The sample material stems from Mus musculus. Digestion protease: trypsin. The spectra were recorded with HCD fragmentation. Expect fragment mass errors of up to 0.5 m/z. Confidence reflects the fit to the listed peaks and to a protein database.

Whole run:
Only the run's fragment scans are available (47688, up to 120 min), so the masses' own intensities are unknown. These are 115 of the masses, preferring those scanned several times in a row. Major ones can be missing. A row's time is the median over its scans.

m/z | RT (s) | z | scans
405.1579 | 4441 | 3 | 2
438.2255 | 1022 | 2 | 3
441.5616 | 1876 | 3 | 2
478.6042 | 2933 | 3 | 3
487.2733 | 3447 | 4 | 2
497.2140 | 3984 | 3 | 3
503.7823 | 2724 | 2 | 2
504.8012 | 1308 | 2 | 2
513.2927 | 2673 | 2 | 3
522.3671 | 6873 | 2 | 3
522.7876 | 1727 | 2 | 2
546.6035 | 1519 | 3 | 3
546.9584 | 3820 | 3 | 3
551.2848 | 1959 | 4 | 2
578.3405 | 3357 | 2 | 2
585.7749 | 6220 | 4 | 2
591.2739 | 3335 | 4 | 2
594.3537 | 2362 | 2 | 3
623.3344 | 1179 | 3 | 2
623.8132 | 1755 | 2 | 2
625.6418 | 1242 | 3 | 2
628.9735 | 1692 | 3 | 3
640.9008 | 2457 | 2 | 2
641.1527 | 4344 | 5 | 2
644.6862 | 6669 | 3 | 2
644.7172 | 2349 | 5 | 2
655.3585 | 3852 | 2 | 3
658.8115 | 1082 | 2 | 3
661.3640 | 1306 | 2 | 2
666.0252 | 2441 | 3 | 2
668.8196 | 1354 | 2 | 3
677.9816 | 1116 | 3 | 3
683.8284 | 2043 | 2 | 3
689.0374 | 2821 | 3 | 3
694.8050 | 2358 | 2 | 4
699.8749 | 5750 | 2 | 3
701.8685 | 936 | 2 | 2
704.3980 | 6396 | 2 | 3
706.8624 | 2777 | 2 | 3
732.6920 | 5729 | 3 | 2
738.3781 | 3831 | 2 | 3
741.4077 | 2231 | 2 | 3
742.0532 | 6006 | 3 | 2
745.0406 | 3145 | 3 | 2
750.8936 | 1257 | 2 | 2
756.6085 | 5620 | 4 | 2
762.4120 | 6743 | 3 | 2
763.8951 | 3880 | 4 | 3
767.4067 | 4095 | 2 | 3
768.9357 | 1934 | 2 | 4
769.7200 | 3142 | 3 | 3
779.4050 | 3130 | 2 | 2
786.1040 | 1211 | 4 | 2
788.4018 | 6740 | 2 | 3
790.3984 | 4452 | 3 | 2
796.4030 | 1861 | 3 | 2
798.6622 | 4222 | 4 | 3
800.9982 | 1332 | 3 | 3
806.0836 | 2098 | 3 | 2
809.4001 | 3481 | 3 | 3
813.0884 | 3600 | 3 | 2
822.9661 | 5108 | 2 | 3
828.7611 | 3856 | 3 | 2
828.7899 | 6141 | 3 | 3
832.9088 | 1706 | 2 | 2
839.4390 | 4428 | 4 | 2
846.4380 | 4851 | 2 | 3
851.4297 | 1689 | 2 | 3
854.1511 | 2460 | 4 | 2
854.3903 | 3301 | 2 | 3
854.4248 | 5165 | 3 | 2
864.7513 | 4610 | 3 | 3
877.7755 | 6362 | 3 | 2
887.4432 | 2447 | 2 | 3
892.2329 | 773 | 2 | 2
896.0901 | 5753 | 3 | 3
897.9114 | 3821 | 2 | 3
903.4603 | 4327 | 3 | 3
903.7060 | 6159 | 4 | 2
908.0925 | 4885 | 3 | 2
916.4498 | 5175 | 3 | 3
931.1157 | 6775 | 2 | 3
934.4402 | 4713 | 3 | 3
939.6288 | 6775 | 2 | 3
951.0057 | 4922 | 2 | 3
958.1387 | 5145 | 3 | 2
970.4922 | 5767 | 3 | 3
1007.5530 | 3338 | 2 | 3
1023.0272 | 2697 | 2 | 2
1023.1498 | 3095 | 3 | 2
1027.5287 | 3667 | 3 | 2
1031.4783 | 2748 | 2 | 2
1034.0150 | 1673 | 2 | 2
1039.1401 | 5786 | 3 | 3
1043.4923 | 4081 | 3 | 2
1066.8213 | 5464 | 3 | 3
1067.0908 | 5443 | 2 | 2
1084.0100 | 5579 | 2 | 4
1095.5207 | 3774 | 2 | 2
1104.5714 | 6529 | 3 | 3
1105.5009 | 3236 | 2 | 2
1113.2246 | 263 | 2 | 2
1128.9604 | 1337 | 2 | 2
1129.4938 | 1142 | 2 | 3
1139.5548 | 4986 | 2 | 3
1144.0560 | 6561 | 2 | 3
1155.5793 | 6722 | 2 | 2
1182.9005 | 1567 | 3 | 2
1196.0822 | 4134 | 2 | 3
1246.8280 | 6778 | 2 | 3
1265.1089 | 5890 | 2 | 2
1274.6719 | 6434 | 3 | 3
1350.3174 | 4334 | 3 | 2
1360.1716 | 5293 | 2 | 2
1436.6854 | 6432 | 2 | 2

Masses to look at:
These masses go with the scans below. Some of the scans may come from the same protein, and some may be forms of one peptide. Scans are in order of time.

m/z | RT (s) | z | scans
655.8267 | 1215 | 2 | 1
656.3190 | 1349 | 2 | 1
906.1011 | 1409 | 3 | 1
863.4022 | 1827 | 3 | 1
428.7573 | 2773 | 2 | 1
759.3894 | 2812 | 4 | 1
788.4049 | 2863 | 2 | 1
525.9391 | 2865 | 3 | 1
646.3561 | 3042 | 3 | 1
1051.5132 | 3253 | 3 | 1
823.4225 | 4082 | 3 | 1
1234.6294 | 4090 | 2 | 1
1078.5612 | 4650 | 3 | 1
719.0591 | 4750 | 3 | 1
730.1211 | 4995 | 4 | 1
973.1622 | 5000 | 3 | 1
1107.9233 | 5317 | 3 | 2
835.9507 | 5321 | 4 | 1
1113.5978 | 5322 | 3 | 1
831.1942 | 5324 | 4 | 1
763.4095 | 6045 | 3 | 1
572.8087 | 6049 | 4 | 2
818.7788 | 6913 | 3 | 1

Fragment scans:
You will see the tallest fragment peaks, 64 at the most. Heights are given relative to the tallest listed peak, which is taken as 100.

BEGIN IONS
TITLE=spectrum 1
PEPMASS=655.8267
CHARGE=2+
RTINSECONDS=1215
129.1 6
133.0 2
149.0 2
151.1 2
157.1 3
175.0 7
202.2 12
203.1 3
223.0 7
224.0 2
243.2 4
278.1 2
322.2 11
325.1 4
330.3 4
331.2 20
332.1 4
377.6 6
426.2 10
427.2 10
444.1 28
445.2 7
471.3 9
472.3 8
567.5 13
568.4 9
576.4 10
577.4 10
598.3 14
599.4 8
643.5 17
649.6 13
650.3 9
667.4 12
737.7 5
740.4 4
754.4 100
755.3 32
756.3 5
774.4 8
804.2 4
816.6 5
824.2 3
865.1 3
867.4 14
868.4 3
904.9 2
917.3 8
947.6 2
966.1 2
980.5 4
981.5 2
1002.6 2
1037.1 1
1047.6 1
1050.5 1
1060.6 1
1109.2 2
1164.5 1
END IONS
Assigned peaks: 175.0 = y_1 +R; 754.4 = y_7; 867.4 = y_8 +I; 980.5 = y_9 +L; 202.2 = b_2 +NS; 331.2 = b_3 +E; 444.1 = b_4 +L; 157.1 = y_1-H2O; 426.2 = b_4-H2O; 740.4 = a_7; 445.2 = b_4 13C; 755.3 = y_7 13C; 868.4 = y_8 13C
Assignment: NSELIPNGSSHR
Match confidence: 0.99
Source protein: Protein furry homolog (Fry, E9Q8I9)

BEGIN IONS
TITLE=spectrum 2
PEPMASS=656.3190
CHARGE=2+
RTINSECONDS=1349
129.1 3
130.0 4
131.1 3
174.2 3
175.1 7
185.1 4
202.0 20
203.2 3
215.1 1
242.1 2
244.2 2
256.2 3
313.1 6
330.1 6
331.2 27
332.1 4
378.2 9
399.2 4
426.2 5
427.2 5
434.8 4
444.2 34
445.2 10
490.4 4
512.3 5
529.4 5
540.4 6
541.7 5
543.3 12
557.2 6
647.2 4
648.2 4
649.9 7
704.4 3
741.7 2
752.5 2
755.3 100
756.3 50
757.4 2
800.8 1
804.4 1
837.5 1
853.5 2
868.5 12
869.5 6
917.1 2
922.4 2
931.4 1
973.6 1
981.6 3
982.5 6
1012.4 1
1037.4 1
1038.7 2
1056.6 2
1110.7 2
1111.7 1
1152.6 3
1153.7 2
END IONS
Compared with scan 1, this peptide measures about 0.98 Da heavier. The peaks in common include scan 1's b_2, b_3, b_4 and y_1.
Assigned peaks: 175.1 = y_1 +R; 399.2 = y_3 +SH; 543.3 = y_5 +GS; 755.3 = y_7 +PN[+0.9840]; 378.2 = y_7++; 868.5 = y_8 +I; 434.8 = y_8++; 981.6 = y_9 +L; 202.0 = b_2 +NS; 331.2 = b_3 +E; 444.2 = b_4 +L; 557.2 = b_5 +I; 185.1 = b_2-NH3; 313.1 = b_3-H2O; 426.2 = b_4-H2O; 427.2 = b_4-NH3; 540.4 = b_5-NH3; 982.5 = b_10-H2O; 174.2 = a_2; 529.4 = a_5; 445.2 = b_4 13C; 756.3 = y_7 13C; 869.5 = y_8 13C
Assignment: NSELIPN[+0.9840]GSSHR
Match confidence: 0.95
Source protein: Protein furry homolog (Fry, E9Q8I9)

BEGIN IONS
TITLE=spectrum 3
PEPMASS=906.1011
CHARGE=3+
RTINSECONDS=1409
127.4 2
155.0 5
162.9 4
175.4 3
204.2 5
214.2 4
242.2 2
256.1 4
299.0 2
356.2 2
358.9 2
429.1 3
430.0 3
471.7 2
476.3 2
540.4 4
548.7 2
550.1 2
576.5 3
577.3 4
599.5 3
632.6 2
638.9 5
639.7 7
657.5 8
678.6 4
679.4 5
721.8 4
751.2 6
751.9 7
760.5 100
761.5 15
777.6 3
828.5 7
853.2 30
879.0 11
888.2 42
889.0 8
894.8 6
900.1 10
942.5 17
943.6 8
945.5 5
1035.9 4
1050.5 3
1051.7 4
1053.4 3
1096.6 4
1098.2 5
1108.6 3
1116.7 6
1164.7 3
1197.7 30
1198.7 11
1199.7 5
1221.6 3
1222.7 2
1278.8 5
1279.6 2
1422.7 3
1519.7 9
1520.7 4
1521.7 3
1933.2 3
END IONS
Assigned peaks: 476.3 = y_4; 577.3 = y_5 +T; 1050.5 = y_11; 1164.7 = y_13 +GG; 1221.6 = y_14 +G; 639.7 = y_15++ +G; 1422.7 = y_17 +GS; 1519.7 = y_18 +P; 760.5 = y_18++; 888.2 = y_21++ +PGT; 1051.7 = y_24++ +NVN; 828.5 = b_8; 942.5 = b_9 +N; 1096.6 = b_11 +PG; 1197.7 = b_12 +T; 599.5 = b_12++; 879.0 = y_21-H2O++; 900.1 = prec-H2O+++; 943.6 = b_9 13C; 1198.7 = b_12 13C; 1222.7 = y_14 13C; 1520.7 = y_18 13C
Assignment: KSTGQLNVNPGTPGSGGGGGGSGNTTTAER
Match confidence: 0.90
Source protein: Protein furry homolog (Fry, E9Q8I9)

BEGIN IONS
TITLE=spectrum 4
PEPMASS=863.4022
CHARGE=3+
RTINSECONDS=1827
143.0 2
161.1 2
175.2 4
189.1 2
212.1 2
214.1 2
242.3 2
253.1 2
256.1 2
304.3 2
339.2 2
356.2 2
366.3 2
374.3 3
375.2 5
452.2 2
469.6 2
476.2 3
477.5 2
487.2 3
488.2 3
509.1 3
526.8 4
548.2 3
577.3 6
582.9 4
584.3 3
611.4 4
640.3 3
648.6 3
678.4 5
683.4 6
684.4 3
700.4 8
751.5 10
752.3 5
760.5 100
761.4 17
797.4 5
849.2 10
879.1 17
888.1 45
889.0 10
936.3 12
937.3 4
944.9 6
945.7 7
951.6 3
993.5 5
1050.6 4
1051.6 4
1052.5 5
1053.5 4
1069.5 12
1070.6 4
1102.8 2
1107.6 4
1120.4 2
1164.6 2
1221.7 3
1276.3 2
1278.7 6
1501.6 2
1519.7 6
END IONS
Relative to scan 3, the neutral mass is about 128.10 Da lighter. Recurring here: scan 3's y_4, y_5, y_11, y_13, y_14, y_18, y_18++ and y_21++. Shifted by that mass: that scan's b_8 to 700.4 (b_7 here), b_12 to 1069.5 (b_11 here).
Assigned peaks: 175.2 = y_1 +R; 304.3 = y_2 +E; 375.2 = y_3 +A; 476.2 = y_4 +T; 577.3 = y_5 +T; 678.4 = y_6 +T; 849.2 = y_8 +GN; 993.5 = y_10 +GS; 1050.6 = y_11 +G; 1164.6 = y_13 +GG; 582.9 = y_13++; 1221.7 = y_14 +G; 611.4 = y_14++; 1278.7 = y_15 +G; 1519.7 = y_18 +PGS; 760.5 = y_18++; 888.1 = y_21++ +PGT; 944.9 = y_22++ +N; 189.1 = b_2 +ST; 374.3 = b_4 +GQ; 487.2 = b_5 +L; 700.4 = b_7 +NV; 1069.5 = b_11; 1501.6 = y_18-H2O; 751.5 = y_18-H2O++; 879.1 = y_21-H2O++; 356.2 = b_4-H2O; 584.3 = b_6-NH3; 797.4 = b_8-NH3; 1052.5 = b_11-NH3; 161.1 = a_2; 1053.5 = b_11-NH3 13C; 1070.6 = b_11 13C
Assignment: STGQLNVNPGTPGSGGGGGGSGNTTTAER
Match confidence: 0.99
Source protein: Protein furry homolog (Fry, E9Q8I9)

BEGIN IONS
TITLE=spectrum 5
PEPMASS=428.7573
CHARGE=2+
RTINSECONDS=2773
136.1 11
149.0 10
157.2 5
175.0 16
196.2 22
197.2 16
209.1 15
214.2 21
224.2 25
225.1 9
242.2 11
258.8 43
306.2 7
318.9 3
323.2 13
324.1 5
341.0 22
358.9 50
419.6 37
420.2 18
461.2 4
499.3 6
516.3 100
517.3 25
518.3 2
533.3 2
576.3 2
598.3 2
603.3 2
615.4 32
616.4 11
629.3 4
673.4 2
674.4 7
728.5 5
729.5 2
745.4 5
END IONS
Assigned peaks: 175.0 = y_1 +R; 306.2 = y_2 +M; 516.3 = y_4 +PL; 258.8 = y_4++; 615.4 = y_5 +V; 728.5 = y_6 +L; 242.2 = b_2 +QL; 157.2 = y_1-H2O; 499.3 = y_4-NH3; 598.3 = y_5-NH3; 224.2 = b_2-H2O; 323.2 = b_3-H2O; 533.3 = b_5-H2O; 214.2 = a_2; 419.6 = prec-H2O++; 517.3 = y_4 13C; 616.4 = y_5 13C; 729.5 = y_6 13C
Assignment: QLVPLMR
Match confidence: 0.99
Source protein: Protein furry homolog (Fry, E9Q8I9)

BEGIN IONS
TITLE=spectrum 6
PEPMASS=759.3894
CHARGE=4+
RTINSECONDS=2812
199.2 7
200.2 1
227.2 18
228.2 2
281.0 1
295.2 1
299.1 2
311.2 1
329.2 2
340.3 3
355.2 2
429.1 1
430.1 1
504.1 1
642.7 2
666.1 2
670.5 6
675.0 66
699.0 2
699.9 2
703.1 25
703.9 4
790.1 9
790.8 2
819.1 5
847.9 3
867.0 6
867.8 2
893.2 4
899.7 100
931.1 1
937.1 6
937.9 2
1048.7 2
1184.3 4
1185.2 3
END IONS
Assigned peaks: 1184.3 = y_22++; 790.1 = y_22+++; 847.9 = y_24+++ +SS; 867.0 = y_25+++ +G; 937.1 = y_27+++ +LP; 227.2 = b_2 +LL; 340.3 = b_3 +L; 299.1 = y_3-H2O; 199.2 = a_2
Assignment: LLLPGSSPSSPEDEVKDREGEVTASHGLK
Match confidence: 0.90
Source protein: Protein furry homolog (Fry, E9Q8I9)

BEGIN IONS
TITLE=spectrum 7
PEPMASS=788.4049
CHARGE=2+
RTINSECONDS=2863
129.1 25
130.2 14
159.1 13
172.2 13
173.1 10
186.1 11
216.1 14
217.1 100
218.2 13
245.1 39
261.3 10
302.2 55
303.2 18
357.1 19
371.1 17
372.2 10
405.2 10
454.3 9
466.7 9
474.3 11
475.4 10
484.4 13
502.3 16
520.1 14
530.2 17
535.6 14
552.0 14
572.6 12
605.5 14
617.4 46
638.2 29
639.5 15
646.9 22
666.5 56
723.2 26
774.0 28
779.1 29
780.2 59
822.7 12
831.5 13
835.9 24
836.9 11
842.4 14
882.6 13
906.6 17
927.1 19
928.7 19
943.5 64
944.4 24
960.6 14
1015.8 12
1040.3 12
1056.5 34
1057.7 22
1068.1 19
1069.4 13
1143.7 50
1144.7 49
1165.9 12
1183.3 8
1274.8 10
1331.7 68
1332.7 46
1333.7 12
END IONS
Assigned peaks: 303.2 = y_2 +RK; 530.2 = y_4 +QV; 617.4 = y_5 +S; 943.5 = y_7 +YY; 1056.5 = y_8 +L; 1143.7 = y_9 +S; 572.6 = y_9++; 1274.8 = y_10 +M; 1331.7 = y_11 +G; 666.5 = y_11++; 723.2 = y_12++ +I; 245.1 = b_2 +MI; 302.2 = b_3 +G; 129.1 = y_1-H2O; 502.3 = b_5-H2O; 217.1 = a_2; 405.2 = a_4; 944.4 = y_7 13C; 1057.7 = y_8 13C; 1332.7 = y_11 13C
Assignment: MIGMSLYYSQVRK
Match confidence: 0.99
Source protein: Protein furry homolog (Fry, E9Q8I9)

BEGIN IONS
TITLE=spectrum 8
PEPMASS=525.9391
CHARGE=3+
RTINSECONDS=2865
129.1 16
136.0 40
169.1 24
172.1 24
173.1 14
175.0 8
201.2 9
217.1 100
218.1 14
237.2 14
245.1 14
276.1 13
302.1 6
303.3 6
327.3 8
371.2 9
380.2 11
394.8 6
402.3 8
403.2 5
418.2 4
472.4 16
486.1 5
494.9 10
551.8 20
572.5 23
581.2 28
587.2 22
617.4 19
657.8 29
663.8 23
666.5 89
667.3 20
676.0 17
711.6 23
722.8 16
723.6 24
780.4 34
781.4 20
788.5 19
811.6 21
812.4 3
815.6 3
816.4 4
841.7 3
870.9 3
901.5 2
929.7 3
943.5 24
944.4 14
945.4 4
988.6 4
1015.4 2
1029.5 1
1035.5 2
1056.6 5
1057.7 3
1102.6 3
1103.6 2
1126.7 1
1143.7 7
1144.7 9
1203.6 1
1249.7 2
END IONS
The same neutral mass as scan 7, in a different charge state and at about the same time. The peaks in common include scan 7's b_3, y_5, y_7, y_8, y_9, y_9++, y_11++ and y_12++.
Assigned peaks: 402.3 = y_3 +VRK; 617.4 = y_5 +SQ; 780.4 = y_6 +Y; 943.5 = y_7 +Y; 472.4 = y_7++; 1056.6 = y_8 +L; 1143.7 = y_9 +S; 572.5 = y_9++; 666.5 = y_11++ +GM; 722.8 = y_12++ +I; 245.1 = b_2 +MI; 302.1 = b_3 +G; 129.1 = y_1-H2O; 217.1 = a_2; 136.0 = imm Y; 781.4 = y_6 13C; 944.4 = y_7 13C; 1057.7 = y_8 13C
Assignment: MIGMSLYYSQVRK
Match confidence: 0.99
Source protein: Protein furry homolog (Fry, E9Q8I9)

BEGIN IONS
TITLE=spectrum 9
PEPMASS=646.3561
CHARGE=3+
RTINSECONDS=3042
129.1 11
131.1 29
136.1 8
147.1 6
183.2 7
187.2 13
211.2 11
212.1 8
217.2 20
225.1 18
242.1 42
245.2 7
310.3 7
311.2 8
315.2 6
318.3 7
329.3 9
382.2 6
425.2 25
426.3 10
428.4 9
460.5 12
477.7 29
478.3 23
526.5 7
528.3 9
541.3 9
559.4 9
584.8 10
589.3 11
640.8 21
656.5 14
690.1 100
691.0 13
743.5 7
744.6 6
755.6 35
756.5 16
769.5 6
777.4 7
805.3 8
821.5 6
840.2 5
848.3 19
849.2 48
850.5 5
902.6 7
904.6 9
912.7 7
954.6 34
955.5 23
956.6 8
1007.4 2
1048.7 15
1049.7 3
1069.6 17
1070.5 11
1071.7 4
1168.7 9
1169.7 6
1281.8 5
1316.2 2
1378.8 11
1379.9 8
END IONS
Assigned peaks: 147.1 = y_1 +K; 656.5 = y_6; 743.5 = y_7 +S; 954.6 = y_9 +PN; 477.7 = y_9++; 1069.6 = y_10 +D; 1168.7 = y_11 +V; 584.8 = y_11++; 755.6 = y_14++ +MPL; 805.3 = y_15++ +V; 848.3 = y_16++ +S; 912.7 = y_17++ +Q; 242.1 = b_2 +LQ; 428.4 = b_4 +SV; 769.5 = b_7 +MPL; 129.1 = y_1-H2O; 526.5 = y_10-H2O++; 225.1 = b_2-NH3; 311.2 = b_3-H2O; 850.5 = b_8-H2O; 329.3 = b_3 or y_3-NH3; 460.5 = y_13+++ or y_4; 559.4 = b_5 or y_5; 690.1 = y_13++ or b_13++; 1378.8 = y_13 or b_13; 955.5 = y_9 13C; 1070.5 = y_10 13C; 1169.7 = y_11 13C
Assignment: LQSVMPLVDPNSPVNAKK
Match confidence: 0.99
Source protein: Protein furry homolog (Fry, E9Q8I9)

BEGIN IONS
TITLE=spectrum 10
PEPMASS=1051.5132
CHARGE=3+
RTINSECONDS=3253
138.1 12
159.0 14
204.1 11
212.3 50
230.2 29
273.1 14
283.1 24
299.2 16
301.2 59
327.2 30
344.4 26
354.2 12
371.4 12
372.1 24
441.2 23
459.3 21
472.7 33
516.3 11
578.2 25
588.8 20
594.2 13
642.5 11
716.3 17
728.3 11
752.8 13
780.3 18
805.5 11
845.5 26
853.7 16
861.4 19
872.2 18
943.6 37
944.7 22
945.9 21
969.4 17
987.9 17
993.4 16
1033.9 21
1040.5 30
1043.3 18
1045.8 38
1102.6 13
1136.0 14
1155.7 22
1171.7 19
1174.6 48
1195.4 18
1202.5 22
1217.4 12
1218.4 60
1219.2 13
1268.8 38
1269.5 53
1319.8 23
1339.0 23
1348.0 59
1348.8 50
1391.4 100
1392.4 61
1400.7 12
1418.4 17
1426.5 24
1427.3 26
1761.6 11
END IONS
Assigned peaks: 943.6 = y_8; 472.7 = y_8++; 1155.7 = y_10 +PD; 845.5 = y_15++; 1174.6 = y_22++; 1268.8 = y_24++ +TS; 1348.0 = y_26++ +GT; 1391.4 = y_27++ +S; 159.0 = b_2 +AS; 230.2 = b_3 +A; 301.2 = b_4 +A; 372.1 = b_5 +A; 459.3 = b_6 +S; 516.3 = b_7 +G; 805.5 = b_10 +TTS; 872.2 = y_16-H2O++; 283.1 = b_4-H2O; 354.2 = b_5-H2O; 441.2 = b_6-H2O; 273.1 = a_4; 1218.4 = y_23++ or b_26++; 1045.8 = prec-H2O+++; 944.7 = y_8 13C
Assignment: ASAAASGTTSSSNTVVAGQDSFPDPEESKILK
Match confidence: 0.90
Source protein: Protein furry homolog (Fry, E9Q8I9)

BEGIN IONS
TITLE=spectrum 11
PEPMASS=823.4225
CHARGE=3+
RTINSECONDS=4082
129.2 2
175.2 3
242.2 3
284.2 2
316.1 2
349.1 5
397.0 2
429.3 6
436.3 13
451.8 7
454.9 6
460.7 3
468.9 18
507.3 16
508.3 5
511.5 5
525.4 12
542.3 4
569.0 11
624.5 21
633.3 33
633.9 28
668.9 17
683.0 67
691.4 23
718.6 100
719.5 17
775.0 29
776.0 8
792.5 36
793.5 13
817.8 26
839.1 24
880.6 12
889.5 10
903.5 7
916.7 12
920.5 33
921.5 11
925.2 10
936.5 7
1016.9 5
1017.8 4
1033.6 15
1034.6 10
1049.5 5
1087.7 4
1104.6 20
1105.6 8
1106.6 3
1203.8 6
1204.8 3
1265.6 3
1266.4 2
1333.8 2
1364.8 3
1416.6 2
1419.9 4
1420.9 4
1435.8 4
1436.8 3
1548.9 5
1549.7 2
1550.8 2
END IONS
Assigned peaks: 175.2 = y_1 +R; 349.1 = y_3 +SS; 436.3 = y_4 +S; 507.3 = y_5 +A; 691.4 = y_7 +AL; 792.5 = y_8 +T; 397.0 = y_8++; 920.5 = y_9 +Q; 460.7 = y_9++; 1033.6 = y_10 +L; 1203.8 = y_12 +VA; 1419.9 = y_14 +SE; 429.3 = b_4; 542.3 = b_5 +L; 936.5 = b_8 +EQH; 468.9 = b_8++; 1049.5 = b_9 +L; 525.4 = b_9++; 569.0 = b_10++ +S; 1265.6 = b_11 +E; 633.3 = b_11++; 1364.8 = b_12 +V; 683.0 = b_12++; 1435.8 = b_13 +A; 718.6 = b_13++; 1548.9 = b_14 +L; 775.0 = b_14++; 839.1 = b_15++ +Q; 889.5 = b_16++ +T; 925.2 = b_17++ +A; 903.5 = y_9-NH3; 1087.7 = y_11-NH3; 624.5 = b_11-H2O++; 880.6 = b_16-H2O++; 817.8 = prec-H2O+++; 508.3 = y_5 13C; 793.5 = y_8 13C; 921.5 = y_9 13C; 1034.6 = y_10 13C; 1204.8 = y_12 13C; 1266.4 = b_11 13C; 1420.9 = y_14 13C; 1436.8 = b_13 13C; 1549.7 = b_14 13C
Assignment: SGFHLEQHLSEVALQTALASSSR
Match confidence: 0.99
Source protein: Protein furry homolog (Fry, E9Q8I9)

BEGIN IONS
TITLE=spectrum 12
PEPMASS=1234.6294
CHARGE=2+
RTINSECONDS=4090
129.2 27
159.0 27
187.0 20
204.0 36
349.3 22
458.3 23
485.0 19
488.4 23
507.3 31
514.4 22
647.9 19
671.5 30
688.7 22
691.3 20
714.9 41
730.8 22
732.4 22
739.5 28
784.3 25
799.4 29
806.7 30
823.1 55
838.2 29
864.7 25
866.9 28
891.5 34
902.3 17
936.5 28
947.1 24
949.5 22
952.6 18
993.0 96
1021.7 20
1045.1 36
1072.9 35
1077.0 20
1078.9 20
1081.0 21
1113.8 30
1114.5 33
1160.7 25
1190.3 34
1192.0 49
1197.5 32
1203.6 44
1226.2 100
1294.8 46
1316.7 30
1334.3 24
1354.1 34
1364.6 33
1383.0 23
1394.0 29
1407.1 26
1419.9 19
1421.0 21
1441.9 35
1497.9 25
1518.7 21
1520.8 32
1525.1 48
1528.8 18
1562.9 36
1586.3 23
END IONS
The same neutral mass as scan 11, at another charge and at about the same time. Shared peaks include scan 11's b_8, b_12, y_3, y_5, y_7, y_12 and y_14.
Assigned peaks: 349.3 = y_3 +SSR; 507.3 = y_5 +AS; 691.3 = y_7 +AL; 1203.6 = y_12; 1419.9 = y_14 +SE; 671.5 = b_6; 799.4 = b_7 +Q; 936.5 = b_8 +H; 1364.6 = b_12; 514.4 = a_5; 1021.7 = a_9; 1421.0 = y_14 13C
Assignment: SGFHLEQHLSEVALQTALASSSR
Match confidence: 0.90
Source protein: Protein furry homolog (Fry, E9Q8I9)

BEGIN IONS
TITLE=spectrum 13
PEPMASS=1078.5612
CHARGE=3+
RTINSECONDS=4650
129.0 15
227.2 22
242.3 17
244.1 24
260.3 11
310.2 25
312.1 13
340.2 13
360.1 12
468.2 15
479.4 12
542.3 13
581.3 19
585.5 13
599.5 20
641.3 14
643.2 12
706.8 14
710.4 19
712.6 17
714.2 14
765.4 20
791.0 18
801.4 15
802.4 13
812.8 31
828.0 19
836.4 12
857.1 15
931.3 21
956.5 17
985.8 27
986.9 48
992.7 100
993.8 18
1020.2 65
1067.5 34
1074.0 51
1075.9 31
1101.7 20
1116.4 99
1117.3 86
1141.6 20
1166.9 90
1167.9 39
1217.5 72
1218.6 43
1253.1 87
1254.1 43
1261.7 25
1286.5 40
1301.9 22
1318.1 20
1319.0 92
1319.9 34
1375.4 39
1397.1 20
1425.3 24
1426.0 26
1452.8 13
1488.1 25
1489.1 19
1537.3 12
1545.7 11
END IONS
Assigned peaks: 260.3 = y_2 +LK; 812.8 = y_8; 542.3 = y_11++ +IGT; 1397.1 = y_14 +NKA; 931.3 = y_18++; 1067.5 = y_21++ +DGT; 1116.4 = y_22++ +P; 1166.9 = y_23++ +T; 1217.5 = y_24++ +T; 1253.1 = y_25++ +A; 1318.1 = y_26++ +M; 599.5 = b_6; 801.4 = b_8 +MA; 1075.9 = b_21++; 468.2 = b_5-H2O; 581.3 = b_6-H2O; 242.3 = y_2-H2O or b_3-H2O; 1488.1 = y_29++ or b_30++
Assignment: ASTPEIMATTPDGTVSYDNKAIGTPSVGVLLK
Match confidence: 0.90
Source protein: Protein furry homolog (Fry, E9Q8I9)

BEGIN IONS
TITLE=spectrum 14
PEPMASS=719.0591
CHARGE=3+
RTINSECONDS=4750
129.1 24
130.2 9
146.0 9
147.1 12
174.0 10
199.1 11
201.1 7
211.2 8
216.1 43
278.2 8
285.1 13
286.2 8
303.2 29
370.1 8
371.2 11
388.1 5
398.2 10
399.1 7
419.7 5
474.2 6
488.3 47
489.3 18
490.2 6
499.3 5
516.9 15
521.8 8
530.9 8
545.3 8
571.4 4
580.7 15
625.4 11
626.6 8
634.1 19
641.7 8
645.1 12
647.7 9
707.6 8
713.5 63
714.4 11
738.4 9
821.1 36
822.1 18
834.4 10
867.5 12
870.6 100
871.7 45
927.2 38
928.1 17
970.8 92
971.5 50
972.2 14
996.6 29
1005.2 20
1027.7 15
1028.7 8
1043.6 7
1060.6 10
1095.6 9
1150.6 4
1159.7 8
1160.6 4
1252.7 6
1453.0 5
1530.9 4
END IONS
Assigned peaks: 147.1 = y_1 +K; 278.2 = y_2 +M; 488.3 = y_4 +PL; 625.4 = y_5 +H; 738.4 = y_6 +L; 867.5 = y_7 +E; 996.6 = y_8 +E; 1095.6 = y_9 +V; 821.1 = y_13++; 870.6 = y_14++ +V; 927.2 = y_15++ +L; 970.8 = y_16++ +S; 647.7 = y_16+++; 1027.7 = y_17++ +N; 216.1 = b_2 +TN; 303.2 = b_3 +S; 474.2 = b_8++; 1060.6 = b_9 +L; 530.9 = b_9++; 1159.7 = b_10 +V; 645.1 = b_11++ +E; 1530.9 = b_13 +EL; 834.4 = b_14++ +H; 1005.2 = b_17++ +PLM; 129.1 = y_1-H2O; 199.1 = b_2-NH3; 285.1 = b_3-H2O; 1043.6 = b_9-NH3; 521.8 = b_9-H2O++; 571.4 = b_10-H2O++; 580.7 = y_14+++ or b_10++; 489.3 = y_4 13C; 1160.6 = b_10 13C
Assignment: TNSLVFRELVEELHPLMK
Match confidence: 0.99
Source protein: Protein furry homolog (Fry, E9Q8I9)

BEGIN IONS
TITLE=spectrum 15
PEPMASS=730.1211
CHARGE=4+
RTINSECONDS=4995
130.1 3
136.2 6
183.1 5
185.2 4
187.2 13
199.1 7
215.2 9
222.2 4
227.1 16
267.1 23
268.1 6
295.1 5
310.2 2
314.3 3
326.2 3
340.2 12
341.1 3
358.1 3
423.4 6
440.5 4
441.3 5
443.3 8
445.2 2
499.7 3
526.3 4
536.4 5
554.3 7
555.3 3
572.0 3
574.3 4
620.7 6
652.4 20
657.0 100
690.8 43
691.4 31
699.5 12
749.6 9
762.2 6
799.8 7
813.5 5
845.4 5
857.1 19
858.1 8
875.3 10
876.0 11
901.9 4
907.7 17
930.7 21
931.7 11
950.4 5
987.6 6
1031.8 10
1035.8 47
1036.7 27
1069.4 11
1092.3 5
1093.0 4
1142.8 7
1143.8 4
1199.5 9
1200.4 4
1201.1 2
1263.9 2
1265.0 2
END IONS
Assigned peaks: 443.3 = y_4; 222.2 = y_4++; 699.5 = y_12++; 813.5 = y_14++ +EV; 857.1 = y_15++ +S; 930.7 = y_16++ +F; 1035.8 = y_18++ +PL; 690.8 = y_18+++; 1092.3 = y_19++ +L; 1142.8 = y_20++ +T; 1199.5 = y_21++ +L; 1263.9 = y_22++ +E; 875.3 = y_23+++ +P; 295.1 = b_2 +MY; 215.2 = y_2-NH3; 267.1 = a_2; 136.2 = imm Y
Assignment: MYPELTLPLFSEVSQRFPTTHPNGR
Match confidence: 0.99
Source protein: Protein furry homolog (Fry, E9Q8I9)

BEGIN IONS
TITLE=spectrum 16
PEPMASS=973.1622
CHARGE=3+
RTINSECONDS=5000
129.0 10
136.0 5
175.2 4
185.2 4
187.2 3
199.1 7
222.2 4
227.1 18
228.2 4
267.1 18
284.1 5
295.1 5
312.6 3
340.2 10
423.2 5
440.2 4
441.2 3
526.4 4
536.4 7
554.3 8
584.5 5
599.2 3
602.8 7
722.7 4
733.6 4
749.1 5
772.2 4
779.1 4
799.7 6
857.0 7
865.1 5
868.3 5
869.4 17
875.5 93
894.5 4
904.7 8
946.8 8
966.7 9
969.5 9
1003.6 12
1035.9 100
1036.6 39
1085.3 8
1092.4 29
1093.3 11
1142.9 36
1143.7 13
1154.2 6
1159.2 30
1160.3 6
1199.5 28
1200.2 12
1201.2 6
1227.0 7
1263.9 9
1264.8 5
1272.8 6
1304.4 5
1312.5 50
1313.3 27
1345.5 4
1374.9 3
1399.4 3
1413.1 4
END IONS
The same neutral mass as scan 15, at another charge and at about the same time. The peaks in common include that scan's y_4++, y_15++, y_18++, y_19++, y_20++, y_21++, y_22++ and y_23+++.
Assigned peaks: 175.2 = y_1 +R; 222.2 = y_4++ +PNG; 749.1 = y_13++; 857.0 = y_15++ +SE; 1035.9 = y_18++ +PLF; 1092.4 = y_19++ +L; 1142.9 = y_20++ +T; 1199.5 = y_21++ +L; 1263.9 = y_22++ +E; 1312.5 = y_23++ +P; 875.5 = y_23+++; 295.1 = b_2 +MY; 946.8 = b_16++; 869.4 = y_23-H2O+++; 267.1 = a_2; 136.0 = imm Y
Assignment: MYPELTLPLFSEVSQRFPTTHPNGR
Match confidence: 0.99
Source protein: Protein furry homolog (Fry, E9Q8I9)

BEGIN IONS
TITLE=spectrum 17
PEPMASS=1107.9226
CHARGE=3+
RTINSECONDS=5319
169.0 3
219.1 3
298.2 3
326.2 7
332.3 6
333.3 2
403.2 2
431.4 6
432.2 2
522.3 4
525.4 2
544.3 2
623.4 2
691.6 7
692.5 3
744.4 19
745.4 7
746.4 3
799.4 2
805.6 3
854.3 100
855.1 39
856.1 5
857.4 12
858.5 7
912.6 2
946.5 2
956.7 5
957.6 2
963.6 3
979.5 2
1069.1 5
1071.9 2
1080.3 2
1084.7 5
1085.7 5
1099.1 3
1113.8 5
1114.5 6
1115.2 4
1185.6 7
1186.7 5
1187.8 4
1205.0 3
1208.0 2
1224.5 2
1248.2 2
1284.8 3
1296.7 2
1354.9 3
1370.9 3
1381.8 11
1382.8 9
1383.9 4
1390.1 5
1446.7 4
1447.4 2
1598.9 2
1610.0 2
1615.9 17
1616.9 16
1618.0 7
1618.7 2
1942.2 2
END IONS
Assigned peaks: 744.4 = y_7; 956.7 = y_9 +VL; 1084.7 = y_11 +GA; 1185.6 = y_12 +T; 1284.8 = y_13 +V; 1381.8 = y_14 +P; 691.6 = y_14++; 1610.0 = y_16 +PM; 805.6 = y_16++; 854.3 = y_17++ +P; 219.1 = b_2 +AF; 332.3 = b_3 +L; 431.4 = b_4 +V; 544.3 = b_5 +I; 1615.9 = b_15; 912.6 = b_9-H2O; 857.4 = y_8 or b_16++; 432.2 = b_4 13C; 745.4 = y_7 13C; 957.6 = y_9 13C; 1382.8 = y_14 13C; 1616.9 = b_15 13C
Assignment: AFLVIADSLQQKDGEPPMPVTGAVLPSGNTLR
Match confidence: 0.99
Source protein: Protein furry homolog (Fry, E9Q8I9)

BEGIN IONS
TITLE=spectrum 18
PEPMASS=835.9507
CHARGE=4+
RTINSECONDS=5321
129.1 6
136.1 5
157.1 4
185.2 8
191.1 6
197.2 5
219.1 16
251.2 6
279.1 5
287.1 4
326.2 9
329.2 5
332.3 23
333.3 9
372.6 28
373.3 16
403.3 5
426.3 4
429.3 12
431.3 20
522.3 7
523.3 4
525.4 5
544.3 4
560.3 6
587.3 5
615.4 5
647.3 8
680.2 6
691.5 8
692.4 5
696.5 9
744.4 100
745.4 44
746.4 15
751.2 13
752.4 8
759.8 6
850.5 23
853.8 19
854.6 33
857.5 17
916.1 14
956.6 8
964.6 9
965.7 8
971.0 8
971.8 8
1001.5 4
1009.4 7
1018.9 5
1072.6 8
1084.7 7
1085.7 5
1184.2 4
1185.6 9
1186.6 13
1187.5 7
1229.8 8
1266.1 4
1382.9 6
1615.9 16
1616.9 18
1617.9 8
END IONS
Assigned peaks: 560.3 = y_5; 647.3 = y_6 +S; 744.4 = y_7 +P; 372.6 = y_7++; 857.5 = y_8 +L; 429.3 = y_8++; 956.6 = y_9 +V; 1084.7 = y_11 +GA; 1185.6 = y_12 +T; 691.5 = y_14++ +PV; 219.1 = b_2 +AF; 332.3 = b_3 +L; 431.3 = b_4 +V; 544.3 = b_5 +I; 615.4 = b_6 +A; 1186.6 = b_11; 1615.9 = b_15; 157.1 = y_1-H2O; 191.1 = a_2; 403.3 = a_4; 745.4 = y_7 13C; 1085.7 = y_11 13C; 1187.5 = b_11 13C; 1616.9 = b_15 13C
Assignment: AFLVIADSLQQKDGEPPM[+15.9949]PVTGAVLPSGNTLR picked at isotope +3
Match confidence: 0.85
Source protein: Protein furry homolog (Fry, E9Q8I9)

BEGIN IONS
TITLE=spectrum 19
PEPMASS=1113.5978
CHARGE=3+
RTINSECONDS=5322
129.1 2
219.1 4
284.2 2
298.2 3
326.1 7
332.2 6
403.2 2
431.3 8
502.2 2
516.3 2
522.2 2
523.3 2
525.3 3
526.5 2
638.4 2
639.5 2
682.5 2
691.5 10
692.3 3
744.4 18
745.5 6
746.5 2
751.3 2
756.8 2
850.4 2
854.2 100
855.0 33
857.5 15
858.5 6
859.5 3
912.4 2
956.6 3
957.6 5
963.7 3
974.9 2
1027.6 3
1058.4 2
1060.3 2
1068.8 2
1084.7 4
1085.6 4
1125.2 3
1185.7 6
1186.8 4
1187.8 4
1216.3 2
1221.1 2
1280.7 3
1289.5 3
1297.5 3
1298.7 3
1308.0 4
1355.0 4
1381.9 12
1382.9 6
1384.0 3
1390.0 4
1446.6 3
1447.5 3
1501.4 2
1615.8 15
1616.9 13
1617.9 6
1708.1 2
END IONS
Assigned peaks: 744.4 = y_7; 857.5 = y_8 +L; 956.6 = y_9 +V; 1084.7 = y_11 +GA; 1185.7 = y_12 +T; 1381.9 = y_14 +PV; 691.5 = y_14++; 219.1 = b_2 +AF; 332.2 = b_3 +L; 431.3 = b_4 +V; 1615.8 = b_15; 1390.0 = b_27++; 745.5 = y_7 13C; 858.5 = y_8 13C; 1085.6 = y_11 13C; 1382.9 = y_14 13C; 1616.9 = b_15 13C
Assignment: AFLVIADSLQQKDGEPPM[+15.9949]PVTGAVLPSGNTLR picked at isotope +1
Match confidence: 0.85
Source protein: Protein furry homolog (Fry, E9Q8I9)

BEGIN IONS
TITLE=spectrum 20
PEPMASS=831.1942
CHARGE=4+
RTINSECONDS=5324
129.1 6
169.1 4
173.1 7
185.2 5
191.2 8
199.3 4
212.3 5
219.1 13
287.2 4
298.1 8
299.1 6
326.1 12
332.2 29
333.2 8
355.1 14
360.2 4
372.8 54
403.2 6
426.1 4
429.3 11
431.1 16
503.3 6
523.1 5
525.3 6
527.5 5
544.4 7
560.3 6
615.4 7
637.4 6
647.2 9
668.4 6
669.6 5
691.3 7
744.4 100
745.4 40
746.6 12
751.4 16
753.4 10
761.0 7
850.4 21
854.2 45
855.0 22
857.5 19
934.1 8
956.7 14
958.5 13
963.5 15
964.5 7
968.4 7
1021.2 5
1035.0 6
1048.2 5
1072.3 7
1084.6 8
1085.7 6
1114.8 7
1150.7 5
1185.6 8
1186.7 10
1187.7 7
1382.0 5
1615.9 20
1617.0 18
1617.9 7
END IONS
The same neutral mass as scan 17, in a different charge state and at about the same time. Recurring here: that scan's b_5, b_15, y_7, y_9, y_11, y_12, y_14++ and y_17++.
Assigned peaks: 503.3 = y_4; 560.3 = y_5 +G; 647.2 = y_6 +S; 744.4 = y_7 +P; 372.8 = y_7++; 857.5 = y_8 +L; 429.3 = y_8++; 956.7 = y_9 +V; 1084.6 = y_11 +GA; 1185.6 = y_12 +T; 691.3 = y_14++ +PV; 854.2 = y_17++ +PPM; 219.1 = b_2 +AF; 332.2 = b_3 +L; 431.1 = b_4 +V; 544.4 = b_5 +I; 615.4 = b_6 +A; 1186.7 = b_11; 1615.9 = b_15; 191.2 = a_2; 745.4 = y_7 13C; 1085.7 = y_11 13C; 1187.7 = b_11 13C; 1617.0 = b_15 13C
Assignment: AFLVIADSLQQKDGEPPMPVTGAVLPSGNTLR
Match confidence: 0.99
Source protein: Protein furry homolog (Fry, E9Q8I9)

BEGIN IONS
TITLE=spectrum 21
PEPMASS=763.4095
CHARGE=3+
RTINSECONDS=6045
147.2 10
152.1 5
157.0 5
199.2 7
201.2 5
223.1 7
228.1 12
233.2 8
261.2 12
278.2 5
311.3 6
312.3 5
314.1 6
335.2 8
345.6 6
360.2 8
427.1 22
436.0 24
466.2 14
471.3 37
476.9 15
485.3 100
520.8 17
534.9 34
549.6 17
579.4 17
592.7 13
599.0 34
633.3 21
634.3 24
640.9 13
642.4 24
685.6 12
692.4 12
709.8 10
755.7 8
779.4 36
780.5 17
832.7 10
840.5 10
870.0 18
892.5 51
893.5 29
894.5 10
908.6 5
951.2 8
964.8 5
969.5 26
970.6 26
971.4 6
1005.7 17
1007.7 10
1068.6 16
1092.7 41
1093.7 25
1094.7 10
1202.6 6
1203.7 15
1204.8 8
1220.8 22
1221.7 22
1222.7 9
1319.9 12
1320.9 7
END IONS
Assigned peaks: 147.2 = y_1 +K; 278.2 = y_2 +M; 335.2 = y_3 +G; 466.2 = y_4 +M; 579.4 = y_5 +I; 692.4 = y_6 +L; 779.4 = y_7 +S; 892.5 = y_8 +I; 1005.7 = y_9 +I; 1092.7 = y_10 +S; 1220.8 = y_11 +Q; 1319.9 = y_12 +V; 840.5 = y_15++ +PYV; 436.0 = b_7++; 969.5 = b_8 +V; 485.3 = b_8++; 1068.6 = b_9 +V; 534.9 = b_9++; 599.0 = b_10++ +Q; 642.4 = b_11++ +S; 755.7 = b_13++ +II; 261.2 = y_2-NH3; 1202.6 = y_11-H2O; 1203.7 = y_11-NH3; 780.5 = y_7 13C; 893.5 = y_8 13C; 1093.7 = y_10 13C; 1204.8 = y_11-NH3 13C; 1320.9 = y_12 13C
Assignment: HKEQSPYVVQSIISLIMGMK
Match confidence: 0.99
Source protein: Protein furry homolog (Fry, E9Q8I9)

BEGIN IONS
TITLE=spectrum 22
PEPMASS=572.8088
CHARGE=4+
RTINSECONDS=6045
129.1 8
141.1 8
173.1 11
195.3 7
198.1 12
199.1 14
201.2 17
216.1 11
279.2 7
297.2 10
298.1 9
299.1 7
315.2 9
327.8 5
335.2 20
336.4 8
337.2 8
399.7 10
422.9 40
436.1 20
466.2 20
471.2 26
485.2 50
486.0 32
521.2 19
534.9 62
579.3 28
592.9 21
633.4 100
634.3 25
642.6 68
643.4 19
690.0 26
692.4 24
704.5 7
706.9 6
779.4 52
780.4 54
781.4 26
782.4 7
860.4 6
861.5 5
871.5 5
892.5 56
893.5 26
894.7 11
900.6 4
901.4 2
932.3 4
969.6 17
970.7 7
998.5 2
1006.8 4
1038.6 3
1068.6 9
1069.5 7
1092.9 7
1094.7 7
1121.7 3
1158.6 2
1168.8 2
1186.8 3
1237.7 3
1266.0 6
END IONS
Same neutral mass as scan 21, in a different charge state and at about the same time. Shared peaks include that scan's b_9++, b_11++, y_3, y_4, y_5, y_6, y_7 and y_8.
Assigned peaks: 335.2 = y_3 +GMK; 466.2 = y_4 +M; 579.3 = y_5 +I; 692.4 = y_6 +L; 779.4 = y_7 +S; 892.5 = y_8 +I; 198.1 = b_3++ +HKE; 436.1 = b_7++; 969.6 = b_8 +V; 485.2 = b_8++; 1068.6 = b_9 +V; 534.9 = b_9++; 399.7 = b_10+++ +Q; 642.6 = b_11++ +S; 129.1 = y_1-H2O; 633.4 = b_11-H2O++; 690.0 = b_12-H2O++; 893.5 = y_8 13C; 970.7 = b_8 13C; 1069.5 = b_9 13C
Assignment: HKEQSPYVVQSIISLIMGMK
Match confidence: 0.99
Source protein: Protein furry homolog (Fry, E9Q8I9)

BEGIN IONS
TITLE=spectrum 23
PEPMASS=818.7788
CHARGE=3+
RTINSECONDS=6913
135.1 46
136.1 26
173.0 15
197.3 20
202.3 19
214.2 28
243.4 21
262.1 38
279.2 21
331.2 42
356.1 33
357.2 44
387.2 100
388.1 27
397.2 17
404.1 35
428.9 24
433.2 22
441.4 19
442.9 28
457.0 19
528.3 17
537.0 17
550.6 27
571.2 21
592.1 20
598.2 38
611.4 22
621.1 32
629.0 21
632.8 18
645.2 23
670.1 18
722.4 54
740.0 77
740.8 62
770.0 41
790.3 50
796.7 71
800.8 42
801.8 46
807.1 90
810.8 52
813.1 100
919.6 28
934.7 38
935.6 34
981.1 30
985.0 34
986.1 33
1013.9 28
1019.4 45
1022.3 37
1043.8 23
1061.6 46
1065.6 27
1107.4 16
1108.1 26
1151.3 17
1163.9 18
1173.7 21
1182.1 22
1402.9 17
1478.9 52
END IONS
Assigned peaks: 262.1 = y_2 +SR; 598.2 = y_10++; 1478.9 = y_12 +PW; 740.0 = y_12++; 796.7 = y_13++ +L; 934.7 = y_15++ +YL; 985.0 = y_16++ +T; 1107.4 = y_18++ +ML; 1163.9 = y_19++ +I; 571.2 = y_5-H2O; 1065.6 = y_9-NH3; 981.1 = b_16-H2O++; 214.2 = a_2
Assignment: QIMLTYLLPWLHNIELVDSR
Match confidence: 0.90
Source protein: Protein furry homolog (Fry, E9Q8I9)

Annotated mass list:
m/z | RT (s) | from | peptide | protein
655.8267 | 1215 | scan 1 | NSELIPNGSSHR | Fry
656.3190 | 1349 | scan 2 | NSELIPN[+0.9840]GSSHR | Fry
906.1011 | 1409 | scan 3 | KSTGQLNVNPGTPGSGGGGGGSGNTTTAER | Fry
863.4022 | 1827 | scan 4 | STGQLNVNPGTPGSGGGGGGSGNTTTAER | Fry
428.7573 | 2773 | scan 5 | QLVPLMR | Fry
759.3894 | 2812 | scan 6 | LLLPGSSPSSPEDEVKDREGEVTASHGLK | Fry
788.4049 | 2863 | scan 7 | MIGMSLYYSQVRK | Fry
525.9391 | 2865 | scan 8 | MIGMSLYYSQVRK | Fry
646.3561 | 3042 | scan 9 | LQSVMPLVDPNSPVNAKK | Fry
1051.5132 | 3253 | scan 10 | ASAAASGTTSSSNTVVAGQDSFPDPEESKILK | Fry
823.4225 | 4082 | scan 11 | SGFHLEQHLSEVALQTALASSSR | Fry
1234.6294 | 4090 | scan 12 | SGFHLEQHLSEVALQTALASSSR | Fry
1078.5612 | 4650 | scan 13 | ASTPEIMATTPDGTVSYDNKAIGTPSVGVLLK | Fry
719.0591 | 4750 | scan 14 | TNSLVFRELVEELHPLMK | Fry
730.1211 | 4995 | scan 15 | MYPELTLPLFSEVSQRFPTTHPNGR | Fry
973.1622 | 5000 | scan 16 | MYPELTLPLFSEVSQRFPTTHPNGR | Fry
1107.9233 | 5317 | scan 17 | AFLVIADSLQQKDGEPPMPVTGAVLPSGNTLR | Fry
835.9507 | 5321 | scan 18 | AFLVIADSLQQKDGEPPM[+15.9949]PVTGAVLPSGNTLR picked at isotope +3 | Fry
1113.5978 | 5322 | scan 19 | AFLVIADSLQQKDGEPPM[+15.9949]PVTGAVLPSGNTLR picked at isotope +1 | Fry
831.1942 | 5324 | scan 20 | AFLVIADSLQQKDGEPPMPVTGAVLPSGNTLR | Fry
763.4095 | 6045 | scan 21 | HKEQSPYVVQSIISLIMGMK | Fry
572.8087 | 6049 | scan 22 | HKEQSPYVVQSIISLIMGMK | Fry
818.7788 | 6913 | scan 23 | QIMLTYLLPWLHNIELVDSR | Fry

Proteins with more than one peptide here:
- Scans 1, 2, 3, 4, 5, 6, 7, 8, 9, 10, 11, 12, 13, 14, 15, 16, 17, 18, 19, 20, 21, 22 and 23: 15 peptides of Protein furry homolog (Fry, E9Q8I9). These scans cover residues 256-275, 501-532, 549-561, 715-726, 884-901, 938-976, 993-1010, 1329-1402, 1525-1556, 1842-1864 and 1954-1983 of its 3020 residues.